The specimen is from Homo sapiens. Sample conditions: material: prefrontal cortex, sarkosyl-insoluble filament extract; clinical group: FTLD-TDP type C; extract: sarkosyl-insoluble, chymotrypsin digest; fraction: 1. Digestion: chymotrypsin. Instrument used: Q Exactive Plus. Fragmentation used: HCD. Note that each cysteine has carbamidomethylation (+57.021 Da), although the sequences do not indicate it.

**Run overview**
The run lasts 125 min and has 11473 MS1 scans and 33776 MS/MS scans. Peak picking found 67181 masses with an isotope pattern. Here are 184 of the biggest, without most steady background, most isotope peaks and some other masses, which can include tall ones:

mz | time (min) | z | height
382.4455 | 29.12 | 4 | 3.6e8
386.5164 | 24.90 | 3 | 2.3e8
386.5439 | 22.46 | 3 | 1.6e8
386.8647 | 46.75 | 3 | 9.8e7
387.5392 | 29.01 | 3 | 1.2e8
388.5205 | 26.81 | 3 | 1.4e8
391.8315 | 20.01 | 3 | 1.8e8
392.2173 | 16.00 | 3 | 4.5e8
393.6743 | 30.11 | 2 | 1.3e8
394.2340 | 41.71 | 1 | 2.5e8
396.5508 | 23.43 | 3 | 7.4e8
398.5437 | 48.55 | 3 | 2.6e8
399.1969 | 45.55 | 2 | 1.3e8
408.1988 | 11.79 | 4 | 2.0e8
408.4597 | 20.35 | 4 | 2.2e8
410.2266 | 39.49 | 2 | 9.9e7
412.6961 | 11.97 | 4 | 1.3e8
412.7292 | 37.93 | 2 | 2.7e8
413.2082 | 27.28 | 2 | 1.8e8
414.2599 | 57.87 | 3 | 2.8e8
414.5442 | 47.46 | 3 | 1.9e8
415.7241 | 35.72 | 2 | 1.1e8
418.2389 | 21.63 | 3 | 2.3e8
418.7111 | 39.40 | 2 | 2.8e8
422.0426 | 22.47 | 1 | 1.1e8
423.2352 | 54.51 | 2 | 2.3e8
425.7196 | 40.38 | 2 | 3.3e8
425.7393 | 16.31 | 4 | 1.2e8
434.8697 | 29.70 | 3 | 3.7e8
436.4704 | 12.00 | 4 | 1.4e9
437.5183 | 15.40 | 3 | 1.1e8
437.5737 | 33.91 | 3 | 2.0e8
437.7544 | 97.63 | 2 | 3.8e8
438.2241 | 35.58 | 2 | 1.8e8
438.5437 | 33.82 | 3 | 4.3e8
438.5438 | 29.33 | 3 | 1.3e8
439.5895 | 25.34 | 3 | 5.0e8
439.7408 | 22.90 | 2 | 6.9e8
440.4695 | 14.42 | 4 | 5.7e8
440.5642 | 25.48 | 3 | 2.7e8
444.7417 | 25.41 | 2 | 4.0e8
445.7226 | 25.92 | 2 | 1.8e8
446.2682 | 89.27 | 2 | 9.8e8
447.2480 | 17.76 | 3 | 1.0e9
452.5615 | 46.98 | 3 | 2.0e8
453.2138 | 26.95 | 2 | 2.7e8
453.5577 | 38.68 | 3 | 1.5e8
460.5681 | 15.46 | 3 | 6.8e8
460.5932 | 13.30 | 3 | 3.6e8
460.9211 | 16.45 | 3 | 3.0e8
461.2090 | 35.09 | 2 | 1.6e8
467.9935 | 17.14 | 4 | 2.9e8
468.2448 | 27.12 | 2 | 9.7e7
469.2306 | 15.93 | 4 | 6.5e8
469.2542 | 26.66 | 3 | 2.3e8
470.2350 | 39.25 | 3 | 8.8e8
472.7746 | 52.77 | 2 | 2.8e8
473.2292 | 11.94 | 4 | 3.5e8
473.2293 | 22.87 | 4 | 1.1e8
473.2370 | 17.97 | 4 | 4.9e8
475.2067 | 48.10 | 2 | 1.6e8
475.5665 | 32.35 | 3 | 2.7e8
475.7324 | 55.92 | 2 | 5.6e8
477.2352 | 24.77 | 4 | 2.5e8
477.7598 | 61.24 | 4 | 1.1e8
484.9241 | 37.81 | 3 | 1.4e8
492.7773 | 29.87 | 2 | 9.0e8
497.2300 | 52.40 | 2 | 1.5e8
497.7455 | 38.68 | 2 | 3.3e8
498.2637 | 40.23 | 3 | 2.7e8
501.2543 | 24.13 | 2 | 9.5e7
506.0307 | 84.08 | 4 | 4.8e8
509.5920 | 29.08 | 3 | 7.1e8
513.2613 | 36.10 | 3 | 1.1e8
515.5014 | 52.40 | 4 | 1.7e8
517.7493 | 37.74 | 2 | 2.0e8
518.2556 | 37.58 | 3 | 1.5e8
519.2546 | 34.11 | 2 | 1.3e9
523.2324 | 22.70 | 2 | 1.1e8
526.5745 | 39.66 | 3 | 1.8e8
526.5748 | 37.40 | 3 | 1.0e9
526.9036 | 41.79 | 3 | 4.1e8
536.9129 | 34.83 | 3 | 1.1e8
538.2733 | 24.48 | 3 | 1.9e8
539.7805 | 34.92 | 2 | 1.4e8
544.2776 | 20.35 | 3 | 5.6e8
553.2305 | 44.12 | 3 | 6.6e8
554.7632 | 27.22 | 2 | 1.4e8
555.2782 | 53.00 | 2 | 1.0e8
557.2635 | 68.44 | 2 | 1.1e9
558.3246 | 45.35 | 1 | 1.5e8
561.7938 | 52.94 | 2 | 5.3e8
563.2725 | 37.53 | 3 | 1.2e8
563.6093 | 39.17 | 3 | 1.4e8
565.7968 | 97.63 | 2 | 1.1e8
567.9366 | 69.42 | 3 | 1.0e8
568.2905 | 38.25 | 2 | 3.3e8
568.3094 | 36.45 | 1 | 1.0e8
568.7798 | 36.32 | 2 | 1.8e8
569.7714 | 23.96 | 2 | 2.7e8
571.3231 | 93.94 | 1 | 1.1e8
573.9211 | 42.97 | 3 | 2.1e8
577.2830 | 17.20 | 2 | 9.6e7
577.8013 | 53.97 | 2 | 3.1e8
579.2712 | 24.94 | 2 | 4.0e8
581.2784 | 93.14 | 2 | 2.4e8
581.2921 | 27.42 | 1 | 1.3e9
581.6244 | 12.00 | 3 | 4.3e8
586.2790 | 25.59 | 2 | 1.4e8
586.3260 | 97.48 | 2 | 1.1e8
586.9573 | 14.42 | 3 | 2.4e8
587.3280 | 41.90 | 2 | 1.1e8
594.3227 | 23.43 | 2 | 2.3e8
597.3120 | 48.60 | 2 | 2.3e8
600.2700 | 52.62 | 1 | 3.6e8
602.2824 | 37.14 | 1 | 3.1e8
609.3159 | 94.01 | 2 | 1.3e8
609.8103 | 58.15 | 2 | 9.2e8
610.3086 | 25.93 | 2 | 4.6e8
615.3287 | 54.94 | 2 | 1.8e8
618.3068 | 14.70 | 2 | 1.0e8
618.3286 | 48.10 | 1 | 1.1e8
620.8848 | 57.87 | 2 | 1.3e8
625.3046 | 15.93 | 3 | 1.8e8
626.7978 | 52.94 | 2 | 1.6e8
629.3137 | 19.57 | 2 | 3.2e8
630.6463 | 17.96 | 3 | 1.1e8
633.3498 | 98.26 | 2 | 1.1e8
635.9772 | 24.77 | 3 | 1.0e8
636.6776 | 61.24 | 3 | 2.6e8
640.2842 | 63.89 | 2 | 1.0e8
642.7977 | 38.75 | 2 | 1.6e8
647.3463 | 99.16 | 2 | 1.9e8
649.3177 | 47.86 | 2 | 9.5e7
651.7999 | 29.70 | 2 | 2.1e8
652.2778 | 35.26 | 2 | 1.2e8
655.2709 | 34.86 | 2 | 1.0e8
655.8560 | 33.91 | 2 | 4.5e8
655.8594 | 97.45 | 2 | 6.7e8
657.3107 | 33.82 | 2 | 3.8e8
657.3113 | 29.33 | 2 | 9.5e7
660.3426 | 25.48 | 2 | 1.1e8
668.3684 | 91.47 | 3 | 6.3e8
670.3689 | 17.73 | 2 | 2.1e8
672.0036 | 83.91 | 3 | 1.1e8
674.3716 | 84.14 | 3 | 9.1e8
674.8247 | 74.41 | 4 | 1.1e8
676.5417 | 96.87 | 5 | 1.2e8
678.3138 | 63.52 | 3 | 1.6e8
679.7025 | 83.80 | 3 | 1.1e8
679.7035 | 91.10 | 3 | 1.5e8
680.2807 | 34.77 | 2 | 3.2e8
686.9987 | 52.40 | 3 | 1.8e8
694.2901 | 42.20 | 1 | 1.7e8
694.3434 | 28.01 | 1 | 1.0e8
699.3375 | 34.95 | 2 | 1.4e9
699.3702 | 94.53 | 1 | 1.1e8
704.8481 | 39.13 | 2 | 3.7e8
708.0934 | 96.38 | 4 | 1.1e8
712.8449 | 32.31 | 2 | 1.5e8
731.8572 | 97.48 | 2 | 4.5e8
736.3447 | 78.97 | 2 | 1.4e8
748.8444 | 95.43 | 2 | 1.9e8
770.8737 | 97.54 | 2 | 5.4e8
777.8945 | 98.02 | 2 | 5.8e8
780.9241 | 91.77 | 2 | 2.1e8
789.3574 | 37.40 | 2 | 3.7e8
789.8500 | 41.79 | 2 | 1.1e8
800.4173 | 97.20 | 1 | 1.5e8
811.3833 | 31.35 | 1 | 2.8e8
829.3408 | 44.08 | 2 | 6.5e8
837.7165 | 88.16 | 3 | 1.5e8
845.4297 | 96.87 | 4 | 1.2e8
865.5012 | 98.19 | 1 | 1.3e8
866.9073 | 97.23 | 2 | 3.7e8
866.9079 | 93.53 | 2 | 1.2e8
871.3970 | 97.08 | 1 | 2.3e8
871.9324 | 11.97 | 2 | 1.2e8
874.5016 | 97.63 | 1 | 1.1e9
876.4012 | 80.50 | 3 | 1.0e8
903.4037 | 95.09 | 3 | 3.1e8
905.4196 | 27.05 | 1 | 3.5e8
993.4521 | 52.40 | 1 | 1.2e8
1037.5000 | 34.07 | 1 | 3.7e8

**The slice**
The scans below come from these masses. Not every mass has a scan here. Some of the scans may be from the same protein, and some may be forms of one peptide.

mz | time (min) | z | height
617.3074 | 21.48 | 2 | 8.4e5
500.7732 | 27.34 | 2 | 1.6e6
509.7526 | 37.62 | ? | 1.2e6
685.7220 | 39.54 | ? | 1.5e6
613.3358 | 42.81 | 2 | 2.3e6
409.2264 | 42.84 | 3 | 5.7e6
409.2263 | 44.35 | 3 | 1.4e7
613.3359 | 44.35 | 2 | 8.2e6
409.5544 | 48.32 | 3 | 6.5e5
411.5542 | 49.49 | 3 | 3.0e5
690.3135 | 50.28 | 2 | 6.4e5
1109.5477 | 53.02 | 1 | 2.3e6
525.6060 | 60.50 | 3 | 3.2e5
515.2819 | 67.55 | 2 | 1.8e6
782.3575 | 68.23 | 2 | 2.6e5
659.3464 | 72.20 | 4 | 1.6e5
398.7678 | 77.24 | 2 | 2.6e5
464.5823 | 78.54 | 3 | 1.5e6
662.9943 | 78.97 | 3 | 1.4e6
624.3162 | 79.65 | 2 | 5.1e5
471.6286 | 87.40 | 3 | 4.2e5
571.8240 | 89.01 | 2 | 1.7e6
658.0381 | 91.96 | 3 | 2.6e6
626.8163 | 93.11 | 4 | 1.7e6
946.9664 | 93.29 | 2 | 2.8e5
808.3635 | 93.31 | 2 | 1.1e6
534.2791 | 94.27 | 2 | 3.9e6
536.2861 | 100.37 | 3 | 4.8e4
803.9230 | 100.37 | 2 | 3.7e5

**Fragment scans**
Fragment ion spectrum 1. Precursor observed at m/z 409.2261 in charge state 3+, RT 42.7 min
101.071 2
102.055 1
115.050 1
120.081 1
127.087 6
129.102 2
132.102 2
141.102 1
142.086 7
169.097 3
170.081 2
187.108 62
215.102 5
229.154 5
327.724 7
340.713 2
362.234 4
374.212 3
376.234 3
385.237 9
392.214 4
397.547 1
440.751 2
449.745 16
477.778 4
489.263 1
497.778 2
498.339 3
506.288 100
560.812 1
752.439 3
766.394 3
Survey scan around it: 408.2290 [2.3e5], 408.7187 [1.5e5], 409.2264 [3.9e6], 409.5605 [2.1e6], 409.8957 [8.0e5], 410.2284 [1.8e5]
Annotated peaks: [(101.07, "Q immonium"), (115.05, "internal GG"), (132.10, "y1"), (187.11, "a2"), (215.10, "b2"), (229.15, "y2"), (327.72, "y5^2"), (376.23, "y6-H2O^2"), (385.24, "y6^2"), (440.75, "y7-NH3^2"), (477.78, "y8^2"), (497.78, "y9-NH3^2"), (498.34, "y4"), (506.29, "y9^2"), (752.44, "y6-NH3")]
Peptide: DVGGQDRIRPL
Match probability: 0.99
Competing matches: nothing close
Source protein: ADP-ribosylation factor 4 (ARF4, P18085)

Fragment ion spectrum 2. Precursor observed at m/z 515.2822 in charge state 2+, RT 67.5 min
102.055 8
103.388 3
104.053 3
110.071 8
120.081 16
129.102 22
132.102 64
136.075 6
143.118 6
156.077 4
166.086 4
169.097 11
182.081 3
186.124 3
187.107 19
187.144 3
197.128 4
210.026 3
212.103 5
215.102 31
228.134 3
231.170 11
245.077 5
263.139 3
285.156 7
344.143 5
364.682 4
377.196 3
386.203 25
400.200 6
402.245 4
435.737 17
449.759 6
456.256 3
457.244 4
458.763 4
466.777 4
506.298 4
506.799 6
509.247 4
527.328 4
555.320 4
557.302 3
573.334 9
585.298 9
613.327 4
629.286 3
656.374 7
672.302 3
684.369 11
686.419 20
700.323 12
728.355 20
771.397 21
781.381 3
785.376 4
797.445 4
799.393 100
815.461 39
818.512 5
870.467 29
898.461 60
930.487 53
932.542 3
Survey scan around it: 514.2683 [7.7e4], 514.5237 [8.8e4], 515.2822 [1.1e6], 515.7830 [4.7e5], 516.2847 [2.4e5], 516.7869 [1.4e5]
Annotated peaks: [(102.06, "E immonium"), (132.10, "y1"), (187.11, "a2"), (215.10, "b2"), (231.17, "y2"), (245.08, "internal DE"), (344.14, "b3"), (364.68, "b6^2"), (400.20, "b7^2"), (456.26, "internal LRDA"), (555.32, "y5-H2O"), (573.33, "y5"), (613.33, "b5"), (686.42, "y6"), (728.36, "b6"), (771.40, "a7"), (781.38, "b7-H2O"), (797.45, "y7-H2O"), (799.39, "b7"), (815.46, "y7"), (870.47, "a8"), (898.46, "b8"), (930.49, "y8")]
Peptide: VDELRDAVL
Match probability: 0.99
Competing matches: nothing close
Source protein: ADP-ribosylation factor 4 (ARF4, P18085)

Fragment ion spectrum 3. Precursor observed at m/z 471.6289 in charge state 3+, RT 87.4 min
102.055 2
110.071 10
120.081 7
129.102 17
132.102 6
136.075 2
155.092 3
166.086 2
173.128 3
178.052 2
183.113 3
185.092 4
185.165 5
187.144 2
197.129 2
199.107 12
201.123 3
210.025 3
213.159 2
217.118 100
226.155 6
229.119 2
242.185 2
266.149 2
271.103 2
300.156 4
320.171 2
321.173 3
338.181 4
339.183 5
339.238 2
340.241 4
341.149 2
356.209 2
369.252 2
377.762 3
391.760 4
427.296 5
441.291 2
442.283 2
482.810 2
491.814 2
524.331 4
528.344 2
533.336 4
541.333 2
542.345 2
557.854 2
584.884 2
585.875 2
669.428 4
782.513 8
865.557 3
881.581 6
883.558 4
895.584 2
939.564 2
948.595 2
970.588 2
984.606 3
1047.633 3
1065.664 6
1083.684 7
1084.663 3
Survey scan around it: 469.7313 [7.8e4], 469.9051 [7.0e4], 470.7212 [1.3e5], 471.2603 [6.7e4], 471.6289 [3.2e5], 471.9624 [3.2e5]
Annotated peaks: [(102.06, "y1-H2O"), (173.13, "internal VT-CO"), (183.11, "internal VT-H2O"), (185.17, "internal IV-CO"), (199.11, "y2-H2O"), (201.12, "internal VT"), (213.16, "internal IV"), (217.12, "y2"), (242.19, "b2"), (300.16, "internal LGE"), (391.76, "b7^2"), (441.29, "b8^2"), (482.81, "b9-H2O^2"), (491.81, "b9^2"), (533.34, "b10-H2O^2"), (542.35, "b10^2"), (669.43, "b6"), (782.51, "b7"), (881.58, "b8"), (1065.66, "b10-H2O"), (1083.68, "b10")]
Peptide: KLKLGEIVTTIPT
Match probability: 0.99
Competing matches: nothing close
Source protein: ADP-ribosylation factor 4 (ARF4, P18085) (or a close relative)

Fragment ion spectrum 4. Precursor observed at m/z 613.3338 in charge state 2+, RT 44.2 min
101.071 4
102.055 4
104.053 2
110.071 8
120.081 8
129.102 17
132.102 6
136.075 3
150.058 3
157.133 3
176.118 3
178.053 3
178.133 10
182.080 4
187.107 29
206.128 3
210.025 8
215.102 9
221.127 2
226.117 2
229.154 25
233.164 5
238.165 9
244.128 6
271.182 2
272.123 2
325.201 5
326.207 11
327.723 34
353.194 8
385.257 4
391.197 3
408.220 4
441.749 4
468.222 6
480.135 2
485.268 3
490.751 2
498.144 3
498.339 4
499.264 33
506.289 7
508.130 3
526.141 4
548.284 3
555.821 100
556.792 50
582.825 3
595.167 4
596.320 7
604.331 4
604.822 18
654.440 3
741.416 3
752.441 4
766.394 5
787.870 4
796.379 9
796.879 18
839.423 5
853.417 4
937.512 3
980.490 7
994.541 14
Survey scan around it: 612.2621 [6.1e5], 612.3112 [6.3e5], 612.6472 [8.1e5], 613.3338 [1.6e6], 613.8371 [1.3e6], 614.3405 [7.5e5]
The same neutral mass as scan 1, in a different charge state. The peaks in common include scan 1's b2, y1, y2, y4, y5^2 and y9^2.
Annotated peaks: [(101.07, "Q immonium"), (132.10, "y1"), (187.11, "a2"), (215.10, "b2"), (229.15, "y2"), (244.13, "a3"), (272.12, "b3"), (327.72, "y5^2"), (385.26, "y3"), (490.75, "b9-NH3^2"), (498.34, "y4"), (499.26, "b9^2"), (506.29, "y9^2"), (555.82, "y10^2"), (604.33, "precursor-H2O^2"), (604.82, "precursor-NH3^2"), (654.44, "y5"), (752.44, "y6-NH3"), (937.51, "y8-NH3"), (980.49, "b9-NH3"), (994.54, "y9-NH3")]
Peptide: DVGGQDRIRPL
Match probability: 0.99
Competing matches: nothing close
Source protein: ADP-ribosylation factor 4 (ARF4, P18085)

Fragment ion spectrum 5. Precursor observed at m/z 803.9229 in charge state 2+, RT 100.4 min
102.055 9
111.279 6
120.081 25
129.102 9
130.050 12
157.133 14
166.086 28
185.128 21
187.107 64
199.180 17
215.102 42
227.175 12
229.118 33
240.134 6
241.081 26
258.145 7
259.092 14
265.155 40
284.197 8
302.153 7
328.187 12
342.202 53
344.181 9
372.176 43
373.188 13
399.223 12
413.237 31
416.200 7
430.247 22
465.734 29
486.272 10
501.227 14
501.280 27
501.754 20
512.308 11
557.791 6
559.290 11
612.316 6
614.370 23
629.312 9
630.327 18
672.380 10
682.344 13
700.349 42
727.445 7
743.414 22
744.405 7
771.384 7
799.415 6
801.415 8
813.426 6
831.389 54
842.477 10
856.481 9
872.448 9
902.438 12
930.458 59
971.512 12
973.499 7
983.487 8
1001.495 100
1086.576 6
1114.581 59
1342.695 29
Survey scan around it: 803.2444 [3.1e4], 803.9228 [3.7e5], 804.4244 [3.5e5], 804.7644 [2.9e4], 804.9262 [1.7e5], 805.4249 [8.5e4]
Annotated peaks: [(102.06, "a1"), (120.08, "F immonium"), (130.05, "b1"), (157.13, "internal AL-CO"), (166.09, "y1"), (185.13, "internal AL"), (187.11, "internal DV-CO"), (199.18, "internal LI-CO"), (215.10, "internal DV"), (227.18, "internal LI"), (229.12, "internal ID"), (240.13, "internal EK-H2O"), (241.08, "b2-H2O"), (258.15, "internal EK"), (259.09, "b2"), (265.16, "y2"), (284.20, "internal VAL"), (302.15, "internal AMV"), (328.19, "internal IDV"), (342.20, "internal LID"), (344.18, "a3"), (372.18, "b3"), (373.19, "internal AMVA"), (413.24, "internal ALID"), (416.20, "b7^2"), (430.25, "internal KAMV"), (465.73, "b8^2"), (557.79, "b10^2"), (629.31, "b5"), (682.34, "b6-H2O"), (700.35, "b6"), (831.39, "b7"), (930.46, "b8"), (973.50, "a9"), (983.49, "b9-H2O"), (1001.50, "b9"), (1114.58, "b10"), (1342.70, "b12")]
Peptide: [Acetyl]-SELEKAMVALIDVF
Match probability: 0.99
Competing matches: nothing close
Source protein: Protein S100-B (S100B, P04271)

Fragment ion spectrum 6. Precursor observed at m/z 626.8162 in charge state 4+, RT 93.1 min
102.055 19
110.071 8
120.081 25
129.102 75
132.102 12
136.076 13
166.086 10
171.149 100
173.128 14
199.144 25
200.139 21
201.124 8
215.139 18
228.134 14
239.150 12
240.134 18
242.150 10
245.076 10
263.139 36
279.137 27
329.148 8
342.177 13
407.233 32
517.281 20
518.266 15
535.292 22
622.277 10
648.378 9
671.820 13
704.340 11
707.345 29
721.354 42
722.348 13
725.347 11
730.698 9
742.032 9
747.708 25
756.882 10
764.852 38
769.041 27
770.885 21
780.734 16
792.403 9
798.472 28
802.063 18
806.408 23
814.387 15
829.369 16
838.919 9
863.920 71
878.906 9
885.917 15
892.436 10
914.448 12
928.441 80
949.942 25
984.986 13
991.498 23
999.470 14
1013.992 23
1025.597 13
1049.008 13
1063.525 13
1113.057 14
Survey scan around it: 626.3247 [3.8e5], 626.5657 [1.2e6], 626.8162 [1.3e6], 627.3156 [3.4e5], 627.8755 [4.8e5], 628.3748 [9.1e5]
Annotated peaks: [(102.06, "E immonium"), (132.10, "y1"), (171.15, "a2"), (199.14, "b2"), (215.14, "y2-CH4SO"), (242.15, "internal IQ"), (245.08, "internal DE"), (279.14, "y2"), (407.23, "y3"), (517.28, "y4-H2O"), (518.27, "y4-NH3"), (535.29, "y4"), (648.38, "y5"), (721.35, "b12^2"), (730.70, "y18^3"), (769.04, "y19^3"), (770.89, "b13^2"), (802.06, "y20^3"), (806.41, "b14^2"), (863.92, "b15^2"), (892.44, "y7"), (928.44, "b16^2"), (984.99, "b17^2"), (1049.01, "b18^2"), (1113.06, "b19^2")]
Peptide: VVDSNDRERIQEVADELQKM[Oxidation]L at M+1
Match probability: 0.99
Competing matches: nothing close
Source protein: ADP-ribosylation factor 4 (ARF4, P18085)

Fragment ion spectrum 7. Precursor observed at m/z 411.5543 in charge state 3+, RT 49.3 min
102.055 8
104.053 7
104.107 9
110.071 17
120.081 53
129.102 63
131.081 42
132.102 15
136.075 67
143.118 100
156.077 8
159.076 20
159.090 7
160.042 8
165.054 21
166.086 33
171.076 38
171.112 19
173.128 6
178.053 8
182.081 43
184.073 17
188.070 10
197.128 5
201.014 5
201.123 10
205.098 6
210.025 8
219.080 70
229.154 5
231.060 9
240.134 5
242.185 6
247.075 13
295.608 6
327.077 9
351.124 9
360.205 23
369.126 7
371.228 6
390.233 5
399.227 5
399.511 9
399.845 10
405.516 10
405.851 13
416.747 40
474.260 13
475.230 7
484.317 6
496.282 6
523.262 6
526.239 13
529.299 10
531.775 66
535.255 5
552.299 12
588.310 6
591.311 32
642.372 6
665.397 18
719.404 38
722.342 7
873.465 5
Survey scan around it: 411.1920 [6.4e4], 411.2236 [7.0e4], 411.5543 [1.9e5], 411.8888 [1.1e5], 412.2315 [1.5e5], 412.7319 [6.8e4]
Annotated peaks: [(132.10, "y1"), (143.12, "a2"), (171.11, "b2"), (360.21, "y6^2"), (416.75, "y7^2"), (474.26, "y8^2"), (523.26, "y9-NH3^2"), (531.78, "y9^2"), (588.31, "y10^2"), (591.31, "y5"), (719.40, "y6")]
Peptide: GLDDIKDRSTL
Match probability: 0.99
Competing matches: nothing close
Source protein: Cofilin-2 (CFL2, Q9Y281)

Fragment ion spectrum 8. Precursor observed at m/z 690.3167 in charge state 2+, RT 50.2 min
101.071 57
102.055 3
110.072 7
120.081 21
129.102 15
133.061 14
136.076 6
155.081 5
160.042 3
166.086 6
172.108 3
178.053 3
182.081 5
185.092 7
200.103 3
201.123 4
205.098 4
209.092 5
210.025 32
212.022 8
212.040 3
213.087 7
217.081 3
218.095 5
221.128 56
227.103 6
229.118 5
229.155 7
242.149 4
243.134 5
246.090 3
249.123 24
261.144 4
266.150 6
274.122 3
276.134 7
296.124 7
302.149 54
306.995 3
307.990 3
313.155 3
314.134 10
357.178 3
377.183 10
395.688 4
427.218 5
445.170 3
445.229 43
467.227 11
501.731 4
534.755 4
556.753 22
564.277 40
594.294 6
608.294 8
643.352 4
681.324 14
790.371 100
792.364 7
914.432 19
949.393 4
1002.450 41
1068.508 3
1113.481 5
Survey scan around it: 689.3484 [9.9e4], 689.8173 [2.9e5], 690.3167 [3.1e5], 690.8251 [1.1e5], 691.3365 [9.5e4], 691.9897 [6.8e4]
Annotated peaks: [(101.07, "Q immonium"), (102.06, "E immonium"), (120.08, "F immonium"), (136.08, "Y immonium"), (182.08, "y1"), (185.09, "internal PD-CO"), (209.09, "internal PE-H2O"), (213.09, "internal PD"), (221.13, "a2"), (227.10, "internal PE"), (249.12, "b2"), (276.13, "internal FQ"), (377.18, "b3"), (395.69, "y6^2"), (467.23, "y3"), (501.73, "y8^2"), (534.76, "b9^2"), (556.75, "y9-H2O^2"), (564.28, "y4"), (790.37, "y6"), (1002.45, "y8"), (1068.51, "b9"), (1113.48, "y9-NH3")]
Peptide: TFQPDPEPREY at M+1
Match probability: 0.99
Competing matches: nothing close
Source protein: 2-oxoisovalerate dehydrogenase subunit beta, mitochondrial (BCKDHB, P21953)

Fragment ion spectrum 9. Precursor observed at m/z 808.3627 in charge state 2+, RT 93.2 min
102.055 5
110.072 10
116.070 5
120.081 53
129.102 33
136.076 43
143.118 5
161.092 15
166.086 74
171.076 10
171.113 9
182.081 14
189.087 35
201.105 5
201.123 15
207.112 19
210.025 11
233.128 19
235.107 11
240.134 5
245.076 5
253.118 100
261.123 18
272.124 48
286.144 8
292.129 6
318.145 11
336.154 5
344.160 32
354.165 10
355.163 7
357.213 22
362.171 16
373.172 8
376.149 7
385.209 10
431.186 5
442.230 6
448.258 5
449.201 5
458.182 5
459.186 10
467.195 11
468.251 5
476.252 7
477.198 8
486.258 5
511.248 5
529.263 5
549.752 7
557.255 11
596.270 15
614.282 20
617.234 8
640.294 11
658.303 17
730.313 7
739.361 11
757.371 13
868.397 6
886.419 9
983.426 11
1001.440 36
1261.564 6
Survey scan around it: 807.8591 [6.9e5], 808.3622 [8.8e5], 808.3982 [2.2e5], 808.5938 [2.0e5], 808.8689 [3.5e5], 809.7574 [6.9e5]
Annotated peaks: [(102.06, "E immonium"), (120.08, "F immonium"), (129.10, "a2"), (136.08, "Y immonium"), (143.12, "internal IG-CO"), (161.09, "internal TS-CO"), (166.09, "y1"), (171.08, "internal TS-H2O"), (171.11, "internal IG"), (189.09, "internal TS"), (201.12, "internal TV"), (233.13, "internal PY-CO"), (235.11, "y2-H2O"), (245.08, "internal ED"), (253.12, "y2"), (261.12, "internal PY"), (272.12, "b3"), (336.15, "y3-H2O"), (344.16, "internal PYT-H2O"), (354.17, "y3"), (357.21, "a4"), (362.17, "internal PYT"), (373.17, "internal GDTV"), (376.15, "internal DPY"), (385.21, "b4"), (442.23, "b5"), (449.20, "internal PYTS"), (477.20, "internal DPYT"), (529.26, "a6"), (557.26, "b6"), (596.27, "y5-H2O"), (614.28, "y5"), (640.29, "b7-H2O"), (658.30, "b7"), (739.36, "b8-H2O"), (757.37, "b8"), (868.40, "b9-H2O"), (886.42, "b9"), (983.43, "b10-H2O"), (1001.44, "b10"), (1261.56, "b12")]
Peptide: VGDIGDTVEDPYTSF at M+1
Match probability: 0.99
Competing matches: nothing close
Source protein: Cofilin-2 (CFL2, Q9Y281)

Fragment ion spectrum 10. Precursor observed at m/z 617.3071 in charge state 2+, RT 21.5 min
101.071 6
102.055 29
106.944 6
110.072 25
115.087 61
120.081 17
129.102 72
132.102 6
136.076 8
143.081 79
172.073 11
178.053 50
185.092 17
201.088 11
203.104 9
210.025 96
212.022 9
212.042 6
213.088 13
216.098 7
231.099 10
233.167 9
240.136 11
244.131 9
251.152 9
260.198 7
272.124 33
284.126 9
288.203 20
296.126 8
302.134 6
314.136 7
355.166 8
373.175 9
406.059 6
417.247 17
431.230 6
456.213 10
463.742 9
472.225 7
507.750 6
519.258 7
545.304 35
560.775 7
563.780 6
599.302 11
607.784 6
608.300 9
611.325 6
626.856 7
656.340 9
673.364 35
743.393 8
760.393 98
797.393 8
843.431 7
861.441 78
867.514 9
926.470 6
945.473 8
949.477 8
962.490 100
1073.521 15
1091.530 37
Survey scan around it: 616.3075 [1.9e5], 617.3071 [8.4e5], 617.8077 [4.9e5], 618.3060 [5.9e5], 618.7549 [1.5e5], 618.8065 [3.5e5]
Annotated peaks: [(101.07, "Q immonium"), (102.06, "E immonium"), (115.09, "a2"), (132.10, "y1"), (143.08, "b2"), (185.09, "internal TT-H2O"), (201.09, "internal AE"), (203.10, "internal TT"), (213.09, "internal ET-H2O"), (216.10, "internal SQ"), (231.10, "internal ET"), (244.13, "a3"), (272.12, "b3"), (284.13, "internal AET-H2O"), (288.20, "y2"), (302.13, "internal AET"), (373.18, "b4"), (417.25, "y3"), (456.21, "b5-H2O"), (545.30, "y4"), (608.30, "precursor-H2O^2"), (656.34, "y5-NH3"), (673.36, "y5"), (760.39, "y6"), (843.43, "y7-H2O"), (861.44, "y7"), (962.49, "y8"), (1073.52, "y9-H2O"), (1091.53, "y9")]
Peptide: AAETTSQQERL
Match probability: 0.99
Competing matches: nothing close
Source protein: Paralemmin-1 (PALM, O75781)

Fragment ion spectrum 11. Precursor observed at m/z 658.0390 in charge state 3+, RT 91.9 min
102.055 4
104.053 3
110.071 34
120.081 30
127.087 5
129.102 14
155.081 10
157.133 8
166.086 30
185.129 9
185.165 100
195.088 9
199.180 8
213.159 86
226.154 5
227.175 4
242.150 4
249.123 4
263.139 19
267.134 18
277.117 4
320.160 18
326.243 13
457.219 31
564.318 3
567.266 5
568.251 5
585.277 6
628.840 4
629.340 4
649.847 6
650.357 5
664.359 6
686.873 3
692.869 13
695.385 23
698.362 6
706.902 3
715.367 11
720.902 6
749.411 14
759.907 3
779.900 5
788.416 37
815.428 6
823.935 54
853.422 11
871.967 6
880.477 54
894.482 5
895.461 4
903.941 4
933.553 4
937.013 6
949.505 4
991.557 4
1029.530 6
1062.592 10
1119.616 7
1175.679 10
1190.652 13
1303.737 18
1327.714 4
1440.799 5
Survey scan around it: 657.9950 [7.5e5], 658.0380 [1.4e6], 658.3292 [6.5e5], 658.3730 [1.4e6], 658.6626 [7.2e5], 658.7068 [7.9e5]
Annotated peaks: [(102.06, "E immonium"), (110.07, "H immonium"), (120.08, "F immonium"), (127.09, "internal GP-CO"), (155.08, "internal GP"), (157.13, "internal IA-CO"), (166.09, "y1"), (185.13, "internal IA"), (185.17, "a2"), (195.09, "internal HG"), (199.18, "internal LI-CO"), (213.16, "b2"), (227.18, "internal LI"), (242.15, "internal IQ"), (263.14, "y2"), (320.16, "y3"), (326.24, "b3"), (457.22, "y4"), (568.25, "y5-NH3"), (585.28, "y5"), (686.87, "y12-NH3^2"), (695.39, "y12^2"), (698.36, "y6"), (759.91, "y13^2"), (779.90, "y14-NH3^2"), (788.42, "y14^2"), (815.43, "y15-NH3^2"), (823.94, "y15^2"), (871.97, "y16-NH3^2"), (880.48, "y16^2"), (894.48, "y8"), (937.01, "y17^2"), (1175.68, "b11")]
Peptide: VLIAGEPLREPVIQHGPF
Match probability: 0.99
Competing matches: nothing close
Source protein: Pirin (PIR, O00625)

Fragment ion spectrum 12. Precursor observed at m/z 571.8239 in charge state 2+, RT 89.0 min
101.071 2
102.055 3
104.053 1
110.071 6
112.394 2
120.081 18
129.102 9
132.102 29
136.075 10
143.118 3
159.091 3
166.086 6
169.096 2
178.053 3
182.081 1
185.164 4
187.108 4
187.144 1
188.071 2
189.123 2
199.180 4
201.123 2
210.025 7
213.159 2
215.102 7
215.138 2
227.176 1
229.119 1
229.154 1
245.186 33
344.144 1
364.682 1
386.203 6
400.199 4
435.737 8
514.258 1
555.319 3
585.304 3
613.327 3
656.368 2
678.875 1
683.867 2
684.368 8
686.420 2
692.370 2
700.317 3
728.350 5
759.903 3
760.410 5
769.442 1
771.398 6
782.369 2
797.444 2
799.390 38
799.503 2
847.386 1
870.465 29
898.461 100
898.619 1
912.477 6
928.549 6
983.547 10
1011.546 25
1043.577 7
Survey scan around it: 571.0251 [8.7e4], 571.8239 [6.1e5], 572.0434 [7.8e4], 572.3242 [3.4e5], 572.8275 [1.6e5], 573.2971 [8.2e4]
Relative to scan 2, this peptide measures about 113.08 Da heavier. Shared peaks include that scan's b3, b5, b6, b6^2, b7, b7^2, b8 and y1. Moved by the same mass: that scan's y5 to 686.42 (y6 here), y6 to 799.50 (y7 here), y7 to 928.55 (y8 here), y8 to 1043.58 (y9 here).
Annotated peaks: [(102.06, "E immonium"), (132.10, "y1"), (185.16, "internal VL-CO"), (187.11, "a2"), (213.16, "internal VL"), (215.10, "b2"), (227.18, "y2-H2O"), (245.19, "y2"), (344.14, "b3"), (364.68, "b6^2"), (400.20, "b7^2"), (514.26, "internal DELR"), (613.33, "b5"), (686.42, "y6"), (728.35, "b6"), (771.40, "a7"), (782.37, "b7-NH3"), (799.39, "b7"), (799.50, "y7"), (870.47, "a8"), (898.46, "b8"), (928.55, "y8"), (983.55, "a9"), (1011.55, "b9"), (1043.58, "y9")]
Peptide: VDELRDAVLL
Match probability: 0.99
Competing matches: nothing close
Source protein: ADP-ribosylation factor 4 (ARF4, P18085)

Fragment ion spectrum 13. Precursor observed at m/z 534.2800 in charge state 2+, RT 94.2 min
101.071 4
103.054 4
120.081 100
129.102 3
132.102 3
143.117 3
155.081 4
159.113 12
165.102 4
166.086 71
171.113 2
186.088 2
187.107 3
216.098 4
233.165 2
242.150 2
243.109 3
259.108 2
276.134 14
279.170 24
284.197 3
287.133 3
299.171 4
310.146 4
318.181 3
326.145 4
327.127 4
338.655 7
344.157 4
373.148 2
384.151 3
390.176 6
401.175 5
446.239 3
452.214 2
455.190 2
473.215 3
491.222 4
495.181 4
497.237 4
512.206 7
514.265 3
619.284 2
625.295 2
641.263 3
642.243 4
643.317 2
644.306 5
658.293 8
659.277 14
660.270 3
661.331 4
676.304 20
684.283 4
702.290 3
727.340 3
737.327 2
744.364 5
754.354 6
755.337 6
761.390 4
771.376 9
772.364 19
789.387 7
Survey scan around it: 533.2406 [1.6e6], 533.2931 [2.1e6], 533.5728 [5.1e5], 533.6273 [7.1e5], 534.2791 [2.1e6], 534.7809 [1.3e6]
Annotated peaks: [(101.07, "Q immonium"), (120.08, "F immonium"), (143.12, "internal GL-CO"), (166.09, "y1"), (171.11, "internal GL"), (186.09, "internal QG"), (216.10, "internal NT"), (243.11, "internal QN"), (259.11, "b2-NH3"), (276.13, "b2"), (279.17, "y2"), (284.20, "internal GLI"), (287.13, "internal TQG"), (299.17, "internal QGL"), (326.15, "internal QNT-H2O"), (344.16, "internal QNT"), (373.15, "b3-NH3"), (390.18, "b3"), (401.18, "internal NTQG"), (473.22, "b4-H2O"), (491.22, "b4"), (619.28, "b5"), (658.29, "b6-H2O"), (659.28, "b6-NH3"), (676.30, "b6"), (761.39, "a7"), (771.38, "b7-H2O"), (772.36, "b7-NH3"), (789.39, "b7")]
Peptide: FQNTQGLIF
Match probability: 0.99
Competing matches: nothing close
Source protein: ADP-ribosylation factor 4 (ARF4, P18085) (or a close relative)

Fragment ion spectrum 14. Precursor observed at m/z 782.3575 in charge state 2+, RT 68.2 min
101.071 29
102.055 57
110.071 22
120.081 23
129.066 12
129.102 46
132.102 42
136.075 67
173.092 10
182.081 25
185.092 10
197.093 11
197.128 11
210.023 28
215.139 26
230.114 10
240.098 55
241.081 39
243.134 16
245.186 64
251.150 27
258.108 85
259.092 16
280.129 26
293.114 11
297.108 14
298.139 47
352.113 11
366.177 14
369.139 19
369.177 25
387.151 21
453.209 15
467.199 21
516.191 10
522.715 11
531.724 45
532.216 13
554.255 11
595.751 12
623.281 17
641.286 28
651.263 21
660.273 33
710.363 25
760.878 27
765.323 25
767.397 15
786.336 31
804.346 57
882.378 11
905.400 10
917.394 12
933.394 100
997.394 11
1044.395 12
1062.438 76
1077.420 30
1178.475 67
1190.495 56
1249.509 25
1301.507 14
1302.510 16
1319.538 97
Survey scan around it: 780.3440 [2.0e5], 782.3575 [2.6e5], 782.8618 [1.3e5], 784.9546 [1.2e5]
Annotated peaks: [(101.07, "Q immonium"), (102.06, "E immonium"), (110.07, "H immonium"), (132.10, "y1"), (136.08, "Y immonium"), (215.14, "internal EL-CO"), (230.11, "internal EQ-CO"), (240.10, "internal EQ-H2O"), (241.08, "internal EE-H2O"), (243.13, "internal EL"), (245.19, "y2"), (251.15, "b2"), (258.11, "internal EQ"), (259.09, "internal EE"), (293.11, "internal YE"), (366.18, "b3"), (369.14, "internal EEQ-H2O"), (387.15, "internal EEQ"), (453.21, "b4"), (467.20, "b8^2"), (516.19, "internal EEQE"), (522.72, "b9-H2O^2"), (531.72, "b9^2"), (554.26, "b5"), (595.75, "b10^2"), (623.28, "b6-H2O"), (641.29, "b6"), (651.26, "b11-H2O^2"), (660.27, "b11^2"), (786.34, "b7-H2O"), (804.35, "b7"), (905.40, "a8"), (933.39, "b8"), (1062.44, "b9"), (1190.50, "b10"), (1302.51, "b11-NH3"), (1319.54, "b11")]
Peptide: LHDSTSYEEQELL
Match probability: 0.90
Competing matches: nothing close
Source protein: Small G protein signaling modulator 1 (SGSM1, Q2NKQ1)

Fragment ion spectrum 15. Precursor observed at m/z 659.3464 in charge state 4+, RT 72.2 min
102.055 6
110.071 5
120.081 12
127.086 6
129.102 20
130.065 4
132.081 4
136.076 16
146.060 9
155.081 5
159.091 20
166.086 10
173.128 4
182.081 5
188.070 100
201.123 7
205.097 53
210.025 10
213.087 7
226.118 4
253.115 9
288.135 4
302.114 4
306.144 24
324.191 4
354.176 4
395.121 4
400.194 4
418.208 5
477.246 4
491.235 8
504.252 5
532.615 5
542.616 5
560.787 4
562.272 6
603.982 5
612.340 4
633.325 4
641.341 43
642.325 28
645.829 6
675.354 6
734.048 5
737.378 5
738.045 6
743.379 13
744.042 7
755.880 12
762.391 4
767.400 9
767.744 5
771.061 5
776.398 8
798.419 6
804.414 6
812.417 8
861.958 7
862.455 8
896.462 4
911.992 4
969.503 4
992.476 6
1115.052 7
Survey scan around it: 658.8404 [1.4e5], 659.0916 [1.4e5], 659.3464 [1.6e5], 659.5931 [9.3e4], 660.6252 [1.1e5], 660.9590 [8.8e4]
Annotated peaks: [(102.06, "E immonium"), (110.07, "H immonium"), (127.09, "a2"), (136.08, "Y immonium"), (155.08, "b2"), (159.09, "W immonium"), (205.10, "y1"), (226.12, "b3"), (288.14, "y2-H2O"), (306.14, "y2"), (354.18, "b4"), (491.24, "b5"), (560.79, "b11^2"), (562.27, "b6"), (675.35, "b7"), (743.38, "b20^3"), (762.39, "b8"), (776.40, "b21^3"), (812.42, "y13-NH3^2"), (992.48, "b10")]
Peptide: GPAQHAISTEKIKAKYPDYEVTW at M+2
Match probability: 0.90
Competing matches: nothing close
Source protein: 14 kDa phosphohistidine phosphatase (PHPT1, Q9NRX4)

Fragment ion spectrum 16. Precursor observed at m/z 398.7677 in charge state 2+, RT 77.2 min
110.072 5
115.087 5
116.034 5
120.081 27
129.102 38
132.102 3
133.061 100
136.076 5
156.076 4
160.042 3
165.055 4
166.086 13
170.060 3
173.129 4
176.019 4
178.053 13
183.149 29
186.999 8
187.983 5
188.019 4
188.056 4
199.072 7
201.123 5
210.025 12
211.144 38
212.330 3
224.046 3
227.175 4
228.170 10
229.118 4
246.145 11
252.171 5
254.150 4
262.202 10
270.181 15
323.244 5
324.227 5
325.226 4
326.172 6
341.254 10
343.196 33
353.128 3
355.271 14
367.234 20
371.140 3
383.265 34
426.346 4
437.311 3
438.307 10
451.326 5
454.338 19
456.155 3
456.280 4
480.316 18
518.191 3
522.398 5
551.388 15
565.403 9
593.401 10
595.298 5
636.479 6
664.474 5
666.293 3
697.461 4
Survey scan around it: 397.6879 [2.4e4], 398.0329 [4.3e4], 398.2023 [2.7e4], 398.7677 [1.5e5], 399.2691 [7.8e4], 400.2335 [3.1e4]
Annotated peaks: [(116.03, "y1-NH3"), (133.06, "y1"), (211.14, "b2-NH3"), (227.18, "internal LL"), (228.17, "b2"), (229.12, "y2-NH3"), (246.15, "y2"), (323.24, "b3-H2O"), (324.23, "b3-NH3"), (326.17, "y3-NH3"), (341.25, "b3"), (343.20, "y3"), (355.27, "internal KLL"), (426.35, "a4"), (437.31, "b4-NH3"), (454.34, "b4"), (456.28, "y4"), (551.39, "b5"), (636.48, "a6"), (664.47, "b6"), (697.46, "y6")]
Peptide: VKLLPLN
Match probability: 0.99
Competing matches: nothing close
Source protein: Cofilin-2 (CFL2, Q9Y281)

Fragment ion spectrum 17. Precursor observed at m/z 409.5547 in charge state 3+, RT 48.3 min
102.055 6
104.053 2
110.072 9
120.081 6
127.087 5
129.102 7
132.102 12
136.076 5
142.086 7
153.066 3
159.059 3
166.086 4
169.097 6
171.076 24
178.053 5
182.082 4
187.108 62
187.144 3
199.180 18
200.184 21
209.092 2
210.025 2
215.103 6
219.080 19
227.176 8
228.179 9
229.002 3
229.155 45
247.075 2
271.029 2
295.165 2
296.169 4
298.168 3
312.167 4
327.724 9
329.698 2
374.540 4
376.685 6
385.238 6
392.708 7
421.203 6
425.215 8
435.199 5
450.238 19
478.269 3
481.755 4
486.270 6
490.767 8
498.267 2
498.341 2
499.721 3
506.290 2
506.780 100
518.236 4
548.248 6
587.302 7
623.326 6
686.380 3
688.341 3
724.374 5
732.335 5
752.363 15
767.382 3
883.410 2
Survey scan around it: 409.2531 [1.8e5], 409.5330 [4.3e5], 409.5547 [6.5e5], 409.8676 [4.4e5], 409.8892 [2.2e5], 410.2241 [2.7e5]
Compared with scan 1, the neutral mass is about 0.99 Da heavier. Shared peaks include scan 1's b2, y1, y2, y4, y5^2 and y6^2. Shifted by that mass, divided by the ion's charge: that scan's y8^2 to 478.27, y9^2 to 506.78.
Annotated peaks: [(132.10, "y1"), (187.11, "a2"), (215.10, "b2"), (229.16, "y2"), (327.72, "y5^2"), (385.24, "y6^2"), (478.27, "y8^2"), (498.27, "y9-NH3^2"), (498.34, "y4"), (506.78, "y9^2")]
Peptide: DVGGQ[Deamidated]DRIRPL
Match probability: 0.98
Competing matches: nothing close
Source protein: ADP-ribosylation factor 4 (ARF4, P18085)

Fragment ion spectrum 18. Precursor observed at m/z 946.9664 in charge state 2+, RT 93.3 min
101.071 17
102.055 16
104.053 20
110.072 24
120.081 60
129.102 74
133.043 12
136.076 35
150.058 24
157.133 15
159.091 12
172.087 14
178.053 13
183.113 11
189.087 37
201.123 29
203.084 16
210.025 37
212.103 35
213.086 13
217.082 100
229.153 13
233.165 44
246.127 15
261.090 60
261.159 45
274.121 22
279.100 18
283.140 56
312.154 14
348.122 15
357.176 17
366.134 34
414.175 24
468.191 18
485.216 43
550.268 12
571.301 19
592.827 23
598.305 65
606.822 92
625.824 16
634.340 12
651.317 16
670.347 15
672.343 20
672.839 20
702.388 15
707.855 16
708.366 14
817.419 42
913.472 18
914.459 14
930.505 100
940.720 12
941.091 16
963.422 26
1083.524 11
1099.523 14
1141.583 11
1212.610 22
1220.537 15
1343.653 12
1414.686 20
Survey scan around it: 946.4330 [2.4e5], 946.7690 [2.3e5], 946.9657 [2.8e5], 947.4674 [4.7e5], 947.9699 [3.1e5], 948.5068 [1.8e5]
Annotated peaks: [(101.07, "Q immonium"), (102.06, "E immonium"), (104.05, "M immonium"), (120.08, "F immonium"), (150.06, "y1"), (183.11, "internal IS-H2O"), (189.09, "internal SE-CO"), (201.12, "internal IS"), (203.08, "internal AM"), (212.10, "internal PN"), (217.08, "internal SE"), (233.17, "a2"), (261.09, "y2-H2O"), (261.16, "b2"), (274.12, "internal AMA"), (279.10, "y2"), (283.14, "internal PNA"), (348.12, "y3-H2O"), (357.18, "internal QDL"), (366.13, "y3"), (485.22, "internal PNAMA"), (571.30, "b10^2"), (598.31, "b11-NH3^2"), (606.82, "b11^2"), (672.34, "b12^2"), (672.84, "b12^2 isotope"), (702.39, "b6"), (707.86, "b13^2"), (817.42, "b7"), (913.47, "b8-NH3"), (930.51, "b8"), (963.42, "y9"), (1141.58, "b10"), (1343.65, "b12")]
Peptide: LFANKQDLPNAMAISEM
Match probability: 0.99
Competing matches: nothing close
Source protein: ADP-ribosylation factor 4 (ARF4, P18085)

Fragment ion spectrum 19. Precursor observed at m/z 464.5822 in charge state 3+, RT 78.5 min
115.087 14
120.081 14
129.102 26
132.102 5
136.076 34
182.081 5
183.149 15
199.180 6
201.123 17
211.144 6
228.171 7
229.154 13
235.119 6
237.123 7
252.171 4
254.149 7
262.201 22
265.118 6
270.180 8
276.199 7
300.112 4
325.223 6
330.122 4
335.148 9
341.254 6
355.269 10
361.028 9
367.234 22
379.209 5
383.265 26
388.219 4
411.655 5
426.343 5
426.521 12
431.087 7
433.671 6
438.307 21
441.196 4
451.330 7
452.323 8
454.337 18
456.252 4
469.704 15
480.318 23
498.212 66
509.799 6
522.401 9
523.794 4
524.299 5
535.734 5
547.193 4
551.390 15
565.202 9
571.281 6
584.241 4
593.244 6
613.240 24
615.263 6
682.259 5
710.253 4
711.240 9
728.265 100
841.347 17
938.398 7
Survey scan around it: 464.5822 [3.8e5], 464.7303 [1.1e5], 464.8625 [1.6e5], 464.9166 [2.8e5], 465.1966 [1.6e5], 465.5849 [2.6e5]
Compared with scan 16, this peptide measures about 595.20 Da heavier. The peaks in common include scan 16's b2, b3, b4 and b5. Moved by the same mass: scan 16's y1 to 728.27 (y5 here), y2 to 841.35 (y6 here), y3 to 938.40 (y7 here).
Annotated peaks: [(136.08, "Y immonium"), (182.08, "y1"), (211.14, "b2-NH3"), (228.17, "b2"), (276.20, "b5^2"), (341.25, "b3"), (355.27, "internal KLL"), (426.34, "a4"), (441.20, "internal PLN[Deamidated]D"), (452.32, "internal KLLP"), (454.34, "b4"), (469.70, "y7^2"), (498.21, "y3"), (547.19, "internal N[Deamidated]DCR"), (551.39, "b5"), (613.24, "y4"), (710.25, "y5-H2O"), (711.24, "y5-NH3"), (728.27, "y5"), (841.35, "y6"), (938.40, "y7")]
Peptide: VKLLPLN[Deamidated]DCRY
Match probability: 0.99
Competing matches: nothing close
Source protein: Cofilin-2 (CFL2, Q9Y281)

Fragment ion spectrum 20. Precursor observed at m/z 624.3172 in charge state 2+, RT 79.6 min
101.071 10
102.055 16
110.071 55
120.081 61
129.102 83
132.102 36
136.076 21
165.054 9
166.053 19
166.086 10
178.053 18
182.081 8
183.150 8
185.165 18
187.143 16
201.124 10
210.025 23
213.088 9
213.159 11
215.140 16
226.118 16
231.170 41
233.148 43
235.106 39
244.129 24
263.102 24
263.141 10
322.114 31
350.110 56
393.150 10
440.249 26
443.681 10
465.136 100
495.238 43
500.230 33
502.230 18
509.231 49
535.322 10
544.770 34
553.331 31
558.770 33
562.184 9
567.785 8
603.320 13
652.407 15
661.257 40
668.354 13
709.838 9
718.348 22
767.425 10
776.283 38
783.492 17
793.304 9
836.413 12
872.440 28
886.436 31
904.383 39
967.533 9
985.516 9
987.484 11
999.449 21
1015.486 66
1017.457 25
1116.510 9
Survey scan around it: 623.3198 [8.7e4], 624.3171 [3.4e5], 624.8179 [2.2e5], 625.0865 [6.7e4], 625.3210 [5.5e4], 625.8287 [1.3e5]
Annotated peaks: [(102.06, "E immonium"), (120.08, "F immonium"), (132.10, "y1"), (215.14, "y2-H2O"), (233.15, "y2"), (235.11, "a2"), (263.10, "b2"), (558.77, "b10^2"), (603.32, "b5"), (718.35, "b6"), (872.44, "y8"), (886.44, "b8"), (967.53, "y9-H2O"), (985.52, "y9"), (987.48, "a9"), (1015.49, "b9"), (1116.51, "b10")]
Peptide: DFIARDPAETL
Match probability: 0.99
Competing matches: nothing close
Source protein: Deaminated glutathione amidase (NIT1, Q86X76)

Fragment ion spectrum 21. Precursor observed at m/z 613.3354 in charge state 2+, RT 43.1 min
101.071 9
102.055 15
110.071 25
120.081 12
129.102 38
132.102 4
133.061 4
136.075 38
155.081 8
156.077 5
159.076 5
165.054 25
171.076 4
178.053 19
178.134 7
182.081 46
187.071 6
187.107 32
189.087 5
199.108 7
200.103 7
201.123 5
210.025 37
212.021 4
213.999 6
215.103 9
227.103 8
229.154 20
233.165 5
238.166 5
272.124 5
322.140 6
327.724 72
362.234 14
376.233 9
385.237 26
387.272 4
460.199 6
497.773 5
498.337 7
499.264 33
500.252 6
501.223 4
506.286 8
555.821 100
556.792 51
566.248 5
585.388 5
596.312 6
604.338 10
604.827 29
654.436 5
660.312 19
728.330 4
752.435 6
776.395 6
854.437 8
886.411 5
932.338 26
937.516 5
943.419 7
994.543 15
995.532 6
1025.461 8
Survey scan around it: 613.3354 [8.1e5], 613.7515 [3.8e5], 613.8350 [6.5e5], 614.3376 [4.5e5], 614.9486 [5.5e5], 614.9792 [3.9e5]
The same neutral mass as scan 1, in a different charge state and at about the same time. Recurring here: that scan's b2, y1, y2, y4, y5^2, y6^2 and y9^2.
Annotated peaks: [(101.07, "Q immonium"), (132.10, "y1"), (187.11, "a2"), (215.10, "b2"), (229.15, "y2"), (272.12, "b3"), (327.72, "y5^2"), (376.23, "y6-H2O^2"), (385.24, "y6^2"), (497.77, "y9-NH3^2"), (498.34, "y4"), (499.26, "b9^2"), (506.29, "y9^2"), (555.82, "y10^2"), (604.83, "precursor-NH3^2"), (654.44, "y5"), (728.33, "b7"), (752.44, "y6-NH3"), (937.52, "y8-NH3"), (994.54, "y9-NH3")]
Peptide: DVGGQDRIRPL
Match probability: 0.99
Competing matches: nothing close
Source protein: ADP-ribosylation factor 4 (ARF4, P18085)

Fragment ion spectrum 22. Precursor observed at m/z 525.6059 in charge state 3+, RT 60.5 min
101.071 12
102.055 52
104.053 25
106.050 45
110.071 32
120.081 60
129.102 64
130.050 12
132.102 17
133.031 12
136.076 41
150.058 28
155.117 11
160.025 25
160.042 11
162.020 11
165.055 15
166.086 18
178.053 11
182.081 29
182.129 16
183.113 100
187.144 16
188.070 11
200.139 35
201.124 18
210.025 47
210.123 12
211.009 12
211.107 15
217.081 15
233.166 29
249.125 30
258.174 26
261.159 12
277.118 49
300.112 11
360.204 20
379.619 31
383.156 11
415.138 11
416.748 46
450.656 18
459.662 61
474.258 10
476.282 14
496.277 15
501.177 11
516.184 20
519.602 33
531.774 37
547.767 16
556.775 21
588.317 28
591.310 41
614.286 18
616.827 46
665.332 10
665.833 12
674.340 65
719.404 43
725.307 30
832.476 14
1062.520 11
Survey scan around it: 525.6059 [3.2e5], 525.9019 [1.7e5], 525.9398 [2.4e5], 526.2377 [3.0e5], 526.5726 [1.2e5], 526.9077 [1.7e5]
Compared with scan 7, this peptide measures about 342.15 Da heavier. The peaks in common include scan 7's y1, y5, y6, y6^2, y7^2, y8^2, y9^2 and y10^2.
Annotated peaks: [(101.07, "a1"), (132.10, "y1"), (200.14, "a2"), (210.12, "b2-H2O"), (211.11, "b2-NH3"), (360.20, "y6^2"), (383.16, "b4-NH3"), (416.75, "y7^2"), (474.26, "y8^2"), (476.28, "y4"), (519.60, "precursor-H2O^3"), (531.77, "y9^2"), (588.32, "y10^2"), (591.31, "y5"), (616.83, "y11^2"), (665.33, "y12-H2O^2"), (665.83, "y12-NH3^2"), (674.34, "y12^2"), (719.40, "y6"), (725.31, "b7-H2O")]
Peptide: QVN[Deamidated]GLDDIKDRSTL
Match probability: 0.90
Competing matches: nothing close
Source protein: Cofilin-2 (CFL2, Q9Y281)

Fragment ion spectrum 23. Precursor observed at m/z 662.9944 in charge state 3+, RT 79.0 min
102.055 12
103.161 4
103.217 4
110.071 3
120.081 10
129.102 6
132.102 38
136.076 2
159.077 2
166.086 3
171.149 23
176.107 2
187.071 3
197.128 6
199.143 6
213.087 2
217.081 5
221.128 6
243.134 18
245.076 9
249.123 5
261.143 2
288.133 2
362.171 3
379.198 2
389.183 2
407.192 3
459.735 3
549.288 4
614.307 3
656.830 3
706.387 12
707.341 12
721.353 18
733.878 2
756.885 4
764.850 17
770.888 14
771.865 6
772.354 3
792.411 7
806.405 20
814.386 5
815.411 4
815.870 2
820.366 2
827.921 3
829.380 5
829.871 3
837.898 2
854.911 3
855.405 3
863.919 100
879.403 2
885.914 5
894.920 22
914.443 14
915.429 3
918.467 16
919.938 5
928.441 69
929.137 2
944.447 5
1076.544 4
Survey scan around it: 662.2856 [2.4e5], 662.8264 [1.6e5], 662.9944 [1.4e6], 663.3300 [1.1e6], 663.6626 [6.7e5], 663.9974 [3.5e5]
Annotated peaks: [(102.06, "E immonium"), (132.10, "y1"), (159.08, "internal AD-CO"), (171.15, "a2"), (187.07, "internal AD"), (199.14, "b2"), (217.08, "internal DE-CO"), (243.13, "y2-H2O"), (245.08, "internal DE"), (261.14, "y2"), (656.83, "b11^2"), (721.35, "b12^2"), (770.89, "b13^2"), (806.41, "b14^2"), (854.91, "b15-H2O^2"), (855.41, "b15-NH3^2"), (863.92, "b15^2"), (885.91, "y15-H2O^2"), (894.92, "y15^2"), (928.44, "b16^2"), (944.45, "y16^2")]
Peptide: VVDSNDRERIQEVADEL
Match probability: 0.99
Competing matches: nothing close
Source protein: ADP-ribosylation factor 4 (ARF4, P18085)

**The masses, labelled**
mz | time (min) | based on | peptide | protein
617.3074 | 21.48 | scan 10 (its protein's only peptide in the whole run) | AAETTSQQERL | PALM (rests on one peptide)
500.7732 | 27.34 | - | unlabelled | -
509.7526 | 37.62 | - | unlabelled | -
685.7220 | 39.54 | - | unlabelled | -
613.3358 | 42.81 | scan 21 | DVGGQDRIRPL | ARF4
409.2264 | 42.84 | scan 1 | DVGGQDRIRPL | ARF4
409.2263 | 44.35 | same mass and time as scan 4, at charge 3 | DVGGQDRIRPL | ARF4
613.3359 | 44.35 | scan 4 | DVGGQDRIRPL | ARF4
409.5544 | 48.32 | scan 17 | DVGGQ[Deamidated]DRIRPL | ARF4
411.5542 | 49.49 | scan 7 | GLDDIKDRSTL | CFL2
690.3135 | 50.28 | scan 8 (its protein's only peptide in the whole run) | TFQPDPEPREY at M+1 | BCKDHB (rests on one peptide)
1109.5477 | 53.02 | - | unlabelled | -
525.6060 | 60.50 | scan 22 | QVN[Deamidated]GLDDIKDRSTL | CFL2
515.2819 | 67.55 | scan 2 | VDELRDAVL | ARF4
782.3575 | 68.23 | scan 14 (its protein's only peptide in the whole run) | LHDSTSYEEQELL | SGSM1 (rests on one peptide)
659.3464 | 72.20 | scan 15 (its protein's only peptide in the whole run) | GPAQHAISTEKIKAKYPDYEVTW at M+2 | PHPT1 (rests on one peptide)
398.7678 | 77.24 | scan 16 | VKLLPLN | CFL2
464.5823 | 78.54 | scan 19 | VKLLPLN[Deamidated]DCRY | CFL2
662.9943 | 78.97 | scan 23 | VVDSNDRERIQEVADEL | ARF4
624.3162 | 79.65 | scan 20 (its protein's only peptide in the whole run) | DFIARDPAETL | NIT1 (rests on one peptide)
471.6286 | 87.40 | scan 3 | KLKLGEIVTTIPT | ARF4 (or a close relative)
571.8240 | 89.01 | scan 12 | VDELRDAVLL | ARF4
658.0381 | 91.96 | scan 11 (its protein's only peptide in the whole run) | VLIAGEPLREPVIQHGPF | PIR (rests on one peptide)
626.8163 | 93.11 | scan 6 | VVDSNDRERIQEVADELQKM[Oxidation]L at M+1 | ARF4
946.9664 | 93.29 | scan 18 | LFANKQDLPNAMAISEM | ARF4
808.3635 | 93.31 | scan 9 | VGDIGDTVEDPYTSF at M+1 | CFL2
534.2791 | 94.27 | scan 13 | FQNTQGLIF | ARF4 (or a close relative)
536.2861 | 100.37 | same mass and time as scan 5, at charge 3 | [Acetyl]-SELEKAMVALIDVF | S100B
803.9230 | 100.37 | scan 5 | [Acetyl]-SELEKAMVALIDVF | S100B

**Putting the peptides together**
- Scans 1, 2, 3, 4, 6, 12, 13, 17, 18, 21 and 23: 8 peptides of ADP-ribosylation factor 4 (ARF4, P18085). These scans cover residues 36-48, 67-77, 82-111 and 113-139 of its 180 residues. 2 of the peptides could also come from a close relative.
- Scans 7, 9, 16, 19 and 22: 5 peptides of Cofilin-2 (CFL2, Q9Y281). These scans cover residues 57-82 and 136-149 of its 166 residues.